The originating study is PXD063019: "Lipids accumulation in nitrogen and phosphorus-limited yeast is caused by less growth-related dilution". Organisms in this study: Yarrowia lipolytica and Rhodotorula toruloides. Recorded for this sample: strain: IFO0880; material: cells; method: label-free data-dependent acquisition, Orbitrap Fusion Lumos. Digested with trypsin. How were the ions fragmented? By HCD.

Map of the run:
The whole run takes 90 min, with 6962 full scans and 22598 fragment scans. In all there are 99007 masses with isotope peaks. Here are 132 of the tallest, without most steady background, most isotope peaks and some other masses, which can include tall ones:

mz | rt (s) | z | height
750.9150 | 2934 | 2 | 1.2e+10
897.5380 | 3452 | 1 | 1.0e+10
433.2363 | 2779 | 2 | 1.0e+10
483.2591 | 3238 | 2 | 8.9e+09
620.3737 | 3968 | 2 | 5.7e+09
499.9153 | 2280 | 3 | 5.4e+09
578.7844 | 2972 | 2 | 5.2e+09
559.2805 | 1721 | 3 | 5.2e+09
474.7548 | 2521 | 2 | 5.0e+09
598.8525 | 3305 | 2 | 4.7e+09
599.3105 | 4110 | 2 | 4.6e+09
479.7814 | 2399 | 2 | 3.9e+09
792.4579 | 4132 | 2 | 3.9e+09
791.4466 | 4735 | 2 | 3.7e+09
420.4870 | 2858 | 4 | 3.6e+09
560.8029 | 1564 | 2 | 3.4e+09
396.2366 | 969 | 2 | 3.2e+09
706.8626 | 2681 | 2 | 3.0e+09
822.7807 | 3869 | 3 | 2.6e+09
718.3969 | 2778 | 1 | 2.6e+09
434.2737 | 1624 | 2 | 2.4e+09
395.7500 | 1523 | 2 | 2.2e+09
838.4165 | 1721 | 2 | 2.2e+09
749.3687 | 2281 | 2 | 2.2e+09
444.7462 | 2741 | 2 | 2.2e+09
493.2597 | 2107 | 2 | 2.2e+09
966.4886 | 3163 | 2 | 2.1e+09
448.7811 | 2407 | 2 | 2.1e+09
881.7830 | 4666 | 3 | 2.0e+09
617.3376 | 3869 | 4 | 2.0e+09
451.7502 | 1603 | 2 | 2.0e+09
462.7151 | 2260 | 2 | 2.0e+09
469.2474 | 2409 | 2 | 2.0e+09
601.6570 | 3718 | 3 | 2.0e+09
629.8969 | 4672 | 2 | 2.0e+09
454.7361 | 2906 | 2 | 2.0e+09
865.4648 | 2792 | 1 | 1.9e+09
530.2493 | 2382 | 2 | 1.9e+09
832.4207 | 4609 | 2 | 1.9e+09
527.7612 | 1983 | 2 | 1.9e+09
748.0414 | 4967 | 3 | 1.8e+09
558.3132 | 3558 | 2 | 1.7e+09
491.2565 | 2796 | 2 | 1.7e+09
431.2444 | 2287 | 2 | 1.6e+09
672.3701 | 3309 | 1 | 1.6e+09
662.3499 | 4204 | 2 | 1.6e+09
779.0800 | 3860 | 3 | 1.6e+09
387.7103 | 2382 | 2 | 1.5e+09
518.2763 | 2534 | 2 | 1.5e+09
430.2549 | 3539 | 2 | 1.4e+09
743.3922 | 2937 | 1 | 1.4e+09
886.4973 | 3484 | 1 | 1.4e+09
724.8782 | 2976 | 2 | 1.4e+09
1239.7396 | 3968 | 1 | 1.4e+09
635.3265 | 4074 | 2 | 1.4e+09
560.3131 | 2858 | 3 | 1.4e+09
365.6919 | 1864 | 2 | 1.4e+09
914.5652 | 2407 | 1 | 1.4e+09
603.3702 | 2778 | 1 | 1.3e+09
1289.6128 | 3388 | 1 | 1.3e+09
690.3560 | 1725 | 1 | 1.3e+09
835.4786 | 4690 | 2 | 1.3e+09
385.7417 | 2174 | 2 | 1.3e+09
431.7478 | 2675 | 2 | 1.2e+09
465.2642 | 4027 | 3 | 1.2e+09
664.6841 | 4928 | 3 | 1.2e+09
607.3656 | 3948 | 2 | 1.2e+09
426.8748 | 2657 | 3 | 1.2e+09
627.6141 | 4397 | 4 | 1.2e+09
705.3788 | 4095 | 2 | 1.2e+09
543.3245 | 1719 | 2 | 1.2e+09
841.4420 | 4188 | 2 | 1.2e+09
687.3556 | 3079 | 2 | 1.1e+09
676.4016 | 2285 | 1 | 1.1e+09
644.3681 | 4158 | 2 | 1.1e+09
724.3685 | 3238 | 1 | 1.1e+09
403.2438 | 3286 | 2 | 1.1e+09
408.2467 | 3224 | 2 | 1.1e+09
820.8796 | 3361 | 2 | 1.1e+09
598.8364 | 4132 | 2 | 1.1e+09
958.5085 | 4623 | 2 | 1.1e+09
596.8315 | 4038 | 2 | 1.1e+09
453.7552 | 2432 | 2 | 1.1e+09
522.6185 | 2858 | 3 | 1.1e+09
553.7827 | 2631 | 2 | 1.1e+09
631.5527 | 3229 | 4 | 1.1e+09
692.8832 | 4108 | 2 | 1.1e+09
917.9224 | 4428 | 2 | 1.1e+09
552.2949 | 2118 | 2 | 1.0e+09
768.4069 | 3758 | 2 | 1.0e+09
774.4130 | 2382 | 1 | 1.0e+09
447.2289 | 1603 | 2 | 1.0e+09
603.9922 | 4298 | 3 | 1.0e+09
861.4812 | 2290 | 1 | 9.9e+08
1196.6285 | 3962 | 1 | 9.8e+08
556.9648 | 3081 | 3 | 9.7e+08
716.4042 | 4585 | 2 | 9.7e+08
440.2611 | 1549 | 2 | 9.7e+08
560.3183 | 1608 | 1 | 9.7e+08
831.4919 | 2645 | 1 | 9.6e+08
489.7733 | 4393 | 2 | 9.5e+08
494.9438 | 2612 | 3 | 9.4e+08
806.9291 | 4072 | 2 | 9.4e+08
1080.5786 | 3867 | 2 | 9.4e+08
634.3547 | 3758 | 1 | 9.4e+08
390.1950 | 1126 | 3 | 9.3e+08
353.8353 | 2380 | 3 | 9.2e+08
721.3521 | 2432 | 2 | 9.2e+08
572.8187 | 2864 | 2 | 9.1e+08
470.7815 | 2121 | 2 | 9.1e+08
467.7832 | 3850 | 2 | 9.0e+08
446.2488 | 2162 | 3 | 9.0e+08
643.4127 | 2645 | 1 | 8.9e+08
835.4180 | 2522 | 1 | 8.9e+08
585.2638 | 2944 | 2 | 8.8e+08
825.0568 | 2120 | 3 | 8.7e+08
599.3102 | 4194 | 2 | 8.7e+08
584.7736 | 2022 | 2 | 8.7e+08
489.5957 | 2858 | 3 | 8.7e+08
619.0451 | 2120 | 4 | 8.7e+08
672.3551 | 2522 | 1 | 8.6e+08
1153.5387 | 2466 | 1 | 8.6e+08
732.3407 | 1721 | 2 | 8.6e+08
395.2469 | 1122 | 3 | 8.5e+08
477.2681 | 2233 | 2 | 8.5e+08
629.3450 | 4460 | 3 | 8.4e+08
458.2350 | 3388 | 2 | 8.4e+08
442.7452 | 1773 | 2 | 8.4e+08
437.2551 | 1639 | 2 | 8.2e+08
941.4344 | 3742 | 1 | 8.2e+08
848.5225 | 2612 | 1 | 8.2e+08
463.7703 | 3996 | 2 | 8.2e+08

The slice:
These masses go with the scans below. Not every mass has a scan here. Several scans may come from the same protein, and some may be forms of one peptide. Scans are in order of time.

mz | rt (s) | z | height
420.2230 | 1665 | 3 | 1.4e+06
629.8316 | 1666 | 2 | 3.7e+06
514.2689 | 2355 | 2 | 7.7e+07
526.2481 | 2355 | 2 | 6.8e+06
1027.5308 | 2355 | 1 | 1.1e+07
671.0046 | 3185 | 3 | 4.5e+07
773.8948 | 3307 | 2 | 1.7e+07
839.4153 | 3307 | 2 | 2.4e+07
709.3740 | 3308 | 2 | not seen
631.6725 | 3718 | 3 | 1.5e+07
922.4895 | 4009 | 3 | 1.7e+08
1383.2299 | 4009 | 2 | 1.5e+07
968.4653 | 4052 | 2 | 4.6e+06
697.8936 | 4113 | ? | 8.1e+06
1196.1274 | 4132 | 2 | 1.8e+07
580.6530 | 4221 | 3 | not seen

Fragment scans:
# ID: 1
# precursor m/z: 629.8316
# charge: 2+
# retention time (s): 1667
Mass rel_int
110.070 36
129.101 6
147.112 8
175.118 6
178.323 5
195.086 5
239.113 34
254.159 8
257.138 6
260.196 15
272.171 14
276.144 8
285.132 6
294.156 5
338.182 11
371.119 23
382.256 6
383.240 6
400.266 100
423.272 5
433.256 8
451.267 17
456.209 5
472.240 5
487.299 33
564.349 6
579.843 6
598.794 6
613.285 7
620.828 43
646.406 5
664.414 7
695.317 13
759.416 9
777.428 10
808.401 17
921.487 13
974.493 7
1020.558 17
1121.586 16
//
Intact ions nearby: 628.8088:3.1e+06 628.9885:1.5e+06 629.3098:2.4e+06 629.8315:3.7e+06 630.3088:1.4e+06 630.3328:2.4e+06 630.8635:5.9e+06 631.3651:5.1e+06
Peptide matches:
1. HTVILGC(+47.98)SPRK (fairly high)
Protein: Large ribosomal subunit protein uL3m (FGENESH: predicted gene_7.26, A0A0K3CGX9)
Peak labels: 400.266 (y3), 620.828 (p-18^2+), 110.070 (H immonium), 239.113 (b2), 487.299 (y4), 808.401 (y7), 1020.558 (y9), 451.267 (b4), 1121.586 (y10), 921.487 (y8), 695.317 (y6), 338.182 (b3), 254.159 (PR internal), 147.112 (y1), 433.256 (b4-18), 382.256 (y3-18), 564.349 (b5), 129.101 (y1-18), 383.240 (y3-17), 423.272 (a4)

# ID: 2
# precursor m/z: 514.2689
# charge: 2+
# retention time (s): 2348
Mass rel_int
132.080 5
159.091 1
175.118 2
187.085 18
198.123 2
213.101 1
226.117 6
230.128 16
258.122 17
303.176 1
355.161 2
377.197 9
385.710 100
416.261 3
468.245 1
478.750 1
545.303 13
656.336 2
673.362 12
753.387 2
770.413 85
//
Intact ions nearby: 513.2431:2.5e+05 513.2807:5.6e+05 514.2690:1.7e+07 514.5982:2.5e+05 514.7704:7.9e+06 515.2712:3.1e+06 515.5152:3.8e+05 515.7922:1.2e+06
Peptide matches:
1. AWPQEIQR (high)
Protein: Large ribosomal subunit protein uL3m (FGENESH: predicted gene_7.26, A0A0K3CGX9)
Peak labels: 385.710 (y6^2+), 770.413 (y6), 258.122 (b2), 230.128 (a2), 545.303 (y4), 673.362 (y5), 377.197 (y6-17^2+), 226.117 (PQ internal), 416.261 (y3), 175.118 (y1), 355.161 (PQE internal), 656.336 (y5-17), 753.387 (y6-17), 198.123 (PQ-28 internal), 303.176 (y2), 478.750 (y7^2+), 159.091 (W immonium), 468.245 (PQEI internal)

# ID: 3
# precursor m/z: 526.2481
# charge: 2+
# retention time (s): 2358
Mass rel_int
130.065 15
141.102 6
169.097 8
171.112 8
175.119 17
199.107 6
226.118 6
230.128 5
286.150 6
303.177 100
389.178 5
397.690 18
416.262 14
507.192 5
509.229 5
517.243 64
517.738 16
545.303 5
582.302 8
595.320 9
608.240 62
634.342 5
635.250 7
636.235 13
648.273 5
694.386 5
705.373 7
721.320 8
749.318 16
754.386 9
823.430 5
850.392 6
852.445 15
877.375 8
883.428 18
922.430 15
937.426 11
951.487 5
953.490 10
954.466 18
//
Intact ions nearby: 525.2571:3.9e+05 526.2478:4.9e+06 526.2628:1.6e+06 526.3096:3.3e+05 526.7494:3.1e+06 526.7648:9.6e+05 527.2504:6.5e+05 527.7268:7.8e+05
Peptide matches: unknown

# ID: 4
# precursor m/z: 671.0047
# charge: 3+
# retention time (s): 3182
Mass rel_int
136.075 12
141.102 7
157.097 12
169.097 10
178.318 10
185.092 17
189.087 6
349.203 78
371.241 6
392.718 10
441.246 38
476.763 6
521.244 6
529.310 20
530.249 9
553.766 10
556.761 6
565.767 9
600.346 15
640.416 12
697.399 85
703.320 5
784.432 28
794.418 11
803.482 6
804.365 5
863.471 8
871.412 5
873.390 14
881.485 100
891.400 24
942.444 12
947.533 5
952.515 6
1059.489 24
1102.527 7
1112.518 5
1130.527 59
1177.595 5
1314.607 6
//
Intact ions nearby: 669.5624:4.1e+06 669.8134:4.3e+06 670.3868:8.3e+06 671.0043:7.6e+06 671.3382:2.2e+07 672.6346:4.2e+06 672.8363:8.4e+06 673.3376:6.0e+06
Peptide matches:
1. TSPFHSFSPAAPSPASAPVR (high)
Protein: Proteophosphoglycan ppg4 (FGENESH: predicted gene_12.99, A0A0K3CM82)
Peak labels: 881.485 (y9), 697.399 (y7), 349.203 (y7^2+), 1130.527 (b11), 441.246 (y9^2+), 784.432 (y8), 891.400 (b8), 1059.489 (b10), 529.310 (y5), 185.092 (SP internal), 600.346 (y6), 873.390 (b8-18), 157.097 (SP-28 internal), 169.097 (PA internal), 392.718 (y8^2+), 565.767 (b11^2+), 530.249 (b10^2+), 863.471 (y9-18), 1102.527 (a11), 141.102 (PA-28 internal), 1314.607 (b13), 371.241 (y3), 189.087 (b2), 556.761 (b11-18^2+), 521.244 (b10-18^2+), 952.515 (y10), 476.763 (y10^2+), 703.320 (PFHSFS internal), 1112.518 (b11-18), 804.365 (b7)

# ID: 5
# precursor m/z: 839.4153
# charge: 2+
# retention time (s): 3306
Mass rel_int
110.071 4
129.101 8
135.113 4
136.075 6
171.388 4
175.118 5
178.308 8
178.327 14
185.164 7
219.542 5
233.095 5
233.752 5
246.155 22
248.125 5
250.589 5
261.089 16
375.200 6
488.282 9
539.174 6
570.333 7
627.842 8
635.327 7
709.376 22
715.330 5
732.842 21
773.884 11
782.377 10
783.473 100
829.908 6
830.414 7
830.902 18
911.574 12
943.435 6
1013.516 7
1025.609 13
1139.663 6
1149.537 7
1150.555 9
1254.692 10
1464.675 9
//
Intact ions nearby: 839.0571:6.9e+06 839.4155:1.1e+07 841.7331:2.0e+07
Peptide matches:
1. MEYDNNKPVVLEAR (high)
Protein: Acetolactate synthase (FGENESH: predicted gene_7.528, A0A0K3CI38)
Peak labels: 783.473 (y7), 709.376 (y12^2+), 246.155 (y2), 830.902 (p-17^2+), 261.089 (b2), 1025.609 (y9), 911.574 (y8), 773.884 (y13^2+), 1254.692 (y11), 488.282 (y4), 627.842 (y11^2+), 830.414 (p-18^2+), 570.333 (y10^2+), 375.200 (y3), 1139.663 (y10), 136.075 (Y immonium), 539.174 (b4), 233.095 (a2), 175.118 (y1)

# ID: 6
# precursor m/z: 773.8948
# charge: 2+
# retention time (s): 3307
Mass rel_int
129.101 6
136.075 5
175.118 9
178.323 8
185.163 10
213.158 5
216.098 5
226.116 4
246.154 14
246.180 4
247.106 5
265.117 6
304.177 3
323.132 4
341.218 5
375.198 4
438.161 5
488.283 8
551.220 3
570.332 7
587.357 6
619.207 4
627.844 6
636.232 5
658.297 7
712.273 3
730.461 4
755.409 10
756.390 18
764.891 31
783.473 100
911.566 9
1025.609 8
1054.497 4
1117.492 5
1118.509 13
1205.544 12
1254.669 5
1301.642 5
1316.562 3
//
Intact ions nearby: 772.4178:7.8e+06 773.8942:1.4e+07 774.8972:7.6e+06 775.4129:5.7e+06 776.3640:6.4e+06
Compared with scan 5, this peptide measures about 131.04 Da lighter. The two peak together, so the shorter may have broken off the longer in the ion source. The peaks in common include scan 5's y3, y4, y7, y8, y9, y10^2+, y11 and y11^2+.
Peptide matches:
1. EYDNNKPVVLEAR (high)
Protein: Acetolactate synthase (FGENESH: predicted gene_7.528, A0A0K3CI38)
Peak labels: 783.473 (y7), 764.891 (p-18^2+), 246.154 (y2), 185.163 (VL-28 internal), 911.566 (y8), 175.118 (y1), 488.283 (y4), 1025.609 (y9), 570.332 (y10^2+), 265.117 (a2), 627.844 (y11^2+), 587.357 (y5), 636.232 (b5), 1254.669 (y11), 213.158 (VL internal), 1301.642 (b11), 136.075 (Y immonium), 375.198 (y3), 619.207 (b5-17)

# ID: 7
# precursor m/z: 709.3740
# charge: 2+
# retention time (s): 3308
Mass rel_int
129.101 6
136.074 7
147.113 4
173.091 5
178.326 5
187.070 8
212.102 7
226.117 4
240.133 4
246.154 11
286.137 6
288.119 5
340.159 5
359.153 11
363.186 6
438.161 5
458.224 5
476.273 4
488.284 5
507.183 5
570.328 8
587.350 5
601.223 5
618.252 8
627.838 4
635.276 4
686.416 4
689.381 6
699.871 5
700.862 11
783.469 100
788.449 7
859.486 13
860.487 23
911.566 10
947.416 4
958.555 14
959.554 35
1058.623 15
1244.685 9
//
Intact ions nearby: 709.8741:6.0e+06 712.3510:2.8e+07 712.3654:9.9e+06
Relative to scan 6, this peptide measures about 129.04 Da lighter. The peaks in common include that scan's y2, y4, y5, y7, y8, y10^2+ and y11^2+. Shifted by that mass: that scan's b5 to 507.183 (b4 here).
Peptide matches:
1. YDNNKPVVLEAR (high)
Protein: Acetolactate synthase (FGENESH: predicted gene_7.528, A0A0K3CI38)
Peak labels: 783.469 (y7), 700.862 (p-17^2+), 246.154 (y2), 911.566 (y8), 570.328 (y10^2+), 618.252 (b5-17), 136.074 (Y immonium), 488.284 (y4), 507.183 (b4), 587.350 (y5), 635.276 (b5), 686.416 (y6), 627.838 (y11^2+)

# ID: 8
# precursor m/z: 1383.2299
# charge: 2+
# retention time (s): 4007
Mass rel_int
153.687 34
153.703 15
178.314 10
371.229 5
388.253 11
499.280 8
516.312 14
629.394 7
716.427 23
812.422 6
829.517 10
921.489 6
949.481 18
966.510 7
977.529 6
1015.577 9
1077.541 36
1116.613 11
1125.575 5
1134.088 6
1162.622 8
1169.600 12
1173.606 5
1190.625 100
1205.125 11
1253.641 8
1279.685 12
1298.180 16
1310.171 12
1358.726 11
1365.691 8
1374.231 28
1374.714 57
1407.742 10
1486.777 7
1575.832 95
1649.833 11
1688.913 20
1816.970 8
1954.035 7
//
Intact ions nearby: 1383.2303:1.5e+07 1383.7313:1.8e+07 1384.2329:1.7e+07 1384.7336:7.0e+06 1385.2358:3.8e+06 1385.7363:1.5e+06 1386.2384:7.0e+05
Peptide matches:
1. GISVAAQNAHQLPAGAYTGEISLQQLK (high)
Protein: Triosephosphate isomerase (AAT19DRAFT_9300, A0A2T0A1U1)
Peak labels: 1190.625 (b12), 1575.832 (y15), 1374.714 (p-17^2+), 1077.541 (b11), 1374.231 (p-18^2+), 716.427 (y6), 1688.913 (y16), 949.481 (b10), 1298.180 (y25^2+), 516.312 (y4), 1310.171 (b26^2+), 1169.600 (y22^2+), 1279.685 (y11), 1205.125 (y23^2+), 388.253 (y3), 1358.726 (b14), 1649.833 (b17), 1116.613 (y10), 1407.742 (y13), 829.517 (y7), 1015.577 (y9), 1253.641 (b25^2+), 1816.970 (y17), 499.280 (b6), 1162.622 (a12), 1954.035 (y18), 629.394 (y5), 1486.777 (b16), 812.422 (b9), 921.489 (a10), 1134.088 (y21^2+), 977.529 (y18^2+), 1173.606 (b12-17), 1125.575 (b23^2+), 371.229 (y3-17)

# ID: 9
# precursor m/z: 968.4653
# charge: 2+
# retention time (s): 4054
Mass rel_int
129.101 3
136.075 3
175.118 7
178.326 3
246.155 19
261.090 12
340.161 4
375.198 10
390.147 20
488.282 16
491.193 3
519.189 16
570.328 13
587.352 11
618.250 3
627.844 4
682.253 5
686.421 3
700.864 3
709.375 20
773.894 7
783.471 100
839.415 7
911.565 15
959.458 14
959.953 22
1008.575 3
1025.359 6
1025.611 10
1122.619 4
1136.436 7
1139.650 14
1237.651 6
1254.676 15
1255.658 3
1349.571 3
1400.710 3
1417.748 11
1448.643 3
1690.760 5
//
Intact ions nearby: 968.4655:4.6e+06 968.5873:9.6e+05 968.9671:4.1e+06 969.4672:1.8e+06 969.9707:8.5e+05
Relative to scan 5, the neutral mass is about 258.10 Da heavier. Shared peaks include that scan's y8, y9, y10, y10^2+, y11, y11^2+, y12^2+ and y13^2+. Shifted by that mass: scan 5's b2 to 519.189 (b4 here).
Peptide matches:
1. (-18.01)-EFMEYDNNKPVVLEAR (medium)
Protein: Acetolactate synthase (FGENESH: predicted gene_7.528, A0A0K3CI38), if the peptide is right
Peak labels: 783.471 (y7), 959.953 (p-17^2+), 709.375 (y12^2+), 390.147 (b3), 246.155 (y2), 488.282 (y4), 519.189 (b4), 1254.676 (y11), 911.565 (y8), 1139.650 (y10), 959.458 (p-18^2+), 570.328 (y10^2+), 261.090 (ME internal), 587.352 (y5), 1417.748 (y12), 1025.611 (y9), 375.198 (y3), 1136.436 (b9-17), 175.118 (y1), 773.894 (y13^2+), 839.415 (y14^2+), 1237.651 (y11-17), 1025.359 (b8), 1690.760 (b14), 682.253 (b5), 627.844 (y11^2+), 1122.619 (y10-17), 1448.643 (b12), 1400.710 (y12-17), 1349.571 (b11), 700.864 (y12-17^2+), 491.193 (a4), 686.421 (y6), 1008.575 (y9-17), 136.075 (Y immonium)

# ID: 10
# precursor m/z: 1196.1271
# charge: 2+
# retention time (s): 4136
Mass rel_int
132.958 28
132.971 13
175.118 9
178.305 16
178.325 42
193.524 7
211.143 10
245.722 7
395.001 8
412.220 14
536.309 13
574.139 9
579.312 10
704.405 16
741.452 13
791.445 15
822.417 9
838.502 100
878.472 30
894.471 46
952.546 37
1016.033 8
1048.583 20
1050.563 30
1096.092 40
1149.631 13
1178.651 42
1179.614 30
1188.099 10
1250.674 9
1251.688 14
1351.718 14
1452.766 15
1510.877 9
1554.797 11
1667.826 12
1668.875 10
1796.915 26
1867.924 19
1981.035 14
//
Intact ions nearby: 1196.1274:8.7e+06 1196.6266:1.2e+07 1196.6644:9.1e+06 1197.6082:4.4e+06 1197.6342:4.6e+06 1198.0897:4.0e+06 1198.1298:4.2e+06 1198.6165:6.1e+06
Peptide matches:
1. NSPILAQNTTTTTGISSPSFVVR (fairly high)
Protein: Proteophosphoglycan ppg4 (FGENESH: predicted gene_12.99, A0A0K3CM82)
Peak labels: 878.472 (y8), 1048.583 (y10), 704.405 (y6), 791.445 (y7), 1452.766 (y14), 412.220 (b4), 1351.718 (y13), 1149.631 (y11), 579.312 (b6-17), 1250.674 (y12), 175.118 (y1)

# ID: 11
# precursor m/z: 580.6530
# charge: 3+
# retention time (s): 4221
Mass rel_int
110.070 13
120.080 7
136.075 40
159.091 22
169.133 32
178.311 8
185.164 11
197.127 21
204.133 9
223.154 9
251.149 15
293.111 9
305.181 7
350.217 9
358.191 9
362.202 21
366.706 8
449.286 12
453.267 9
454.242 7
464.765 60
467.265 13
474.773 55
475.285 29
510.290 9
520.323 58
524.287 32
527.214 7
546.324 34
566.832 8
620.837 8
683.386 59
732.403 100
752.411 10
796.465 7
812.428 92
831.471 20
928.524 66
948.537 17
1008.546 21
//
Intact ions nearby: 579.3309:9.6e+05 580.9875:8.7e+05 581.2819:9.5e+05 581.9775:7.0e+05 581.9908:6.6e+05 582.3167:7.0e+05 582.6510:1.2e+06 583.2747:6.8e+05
Peptide matches:
1. HIVVAYEPVWAIGTGK (high)
Protein: Triosephosphate isomerase (AAT19DRAFT_9300, A0A2T0A1U1)
Peak labels: 732.403 (y7), 812.428 (b7), 928.524 (y9), 464.765 (y9^2+), 683.386 (b6), 520.323 (b5), 136.075 (Y immonium), 546.324 (y6), 169.133 (PV-28 internal), 475.285 (y5), 159.091 (W immonium), 197.127 (PV internal), 1008.546 (b9), 362.202 (y4), 831.471 (y8), 251.149 (b2), 110.070 (H immonium), 449.286 (b4), 358.191 (y7-17^2+), 350.217 (b3), 223.154 (a2), 204.133 (y2), 293.111 (YE internal), 366.706 (y7^2+), 454.242 (PVWA internal), 305.181 (y3)

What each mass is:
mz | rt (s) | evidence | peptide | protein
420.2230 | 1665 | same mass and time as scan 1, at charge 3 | HTVILGC(+47.98)SPRK | Large ribosomal subunit protein uL3m (A0A0K3CGX9)
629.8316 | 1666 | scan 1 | HTVILGC(+47.98)SPRK | Large ribosomal subunit protein uL3m (A0A0K3CGX9)
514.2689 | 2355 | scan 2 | AWPQEIQR | Large ribosomal subunit protein uL3m (A0A0K3CGX9)
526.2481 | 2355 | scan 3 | no label | -
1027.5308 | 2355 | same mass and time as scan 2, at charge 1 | AWPQEIQR | Large ribosomal subunit protein uL3m (A0A0K3CGX9)
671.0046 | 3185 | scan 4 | TSPFHSFSPAAPSPASAPVR | Proteophosphoglycan ppg4 (A0A0K3CM82)
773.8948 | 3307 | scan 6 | EYDNNKPVVLEAR | Acetolactate synthase (A0A0K3CI38)
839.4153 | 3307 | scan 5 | MEYDNNKPVVLEAR | Acetolactate synthase (A0A0K3CI38)
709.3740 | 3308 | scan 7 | YDNNKPVVLEAR | Acetolactate synthase (A0A0K3CI38)
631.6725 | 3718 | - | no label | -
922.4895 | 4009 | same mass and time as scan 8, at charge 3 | GISVAAQNAHQLPAGAYTGEISLQQLK | Triosephosphate isomerase (A0A2T0A1U1)
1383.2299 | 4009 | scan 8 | GISVAAQNAHQLPAGAYTGEISLQQLK | Triosephosphate isomerase (A0A2T0A1U1)
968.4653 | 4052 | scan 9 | (-18.01)-EFMEYDNNKPVVLEAR (uncertain) | Acetolactate synthase (A0A0K3CI38), if the peptide is right
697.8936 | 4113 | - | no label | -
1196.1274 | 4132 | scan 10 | NSPILAQNTTTTTGISSPSFVVR | Proteophosphoglycan ppg4 (A0A0K3CM82)
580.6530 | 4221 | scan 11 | HIVVAYEPVWAIGTGK | Triosephosphate isomerase (A0A2T0A1U1)

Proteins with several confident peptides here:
- Scans 1 and 2: 2 peptides of Large ribosomal subunit protein uL3m (FGENESH: predicted gene_7.26, A0A0K3CGX9). These scans cover residues 107-117 and 314-321 of its 326 residues.
- Scans 4 and 10: 2 peptides of Proteophosphoglycan ppg4 (FGENESH: predicted gene_12.99, A0A0K3CM82). These scans cover residues 309-328 and 343-365 of its 989 residues.
- Scans 5, 6 and 7: 3 peptides of Acetolactate synthase (FGENESH: predicted gene_7.528, A0A0K3CI38). These scans cover residues 654-667 of its 702 residues. Scan 9 may belong here too.
- Scans 8 and 11: 2 peptides of Triosephosphate isomerase (AAT19DRAFT_9300, A0A2T0A1U1). These scans cover residues 58-84 and 161-176 of its 259 residues.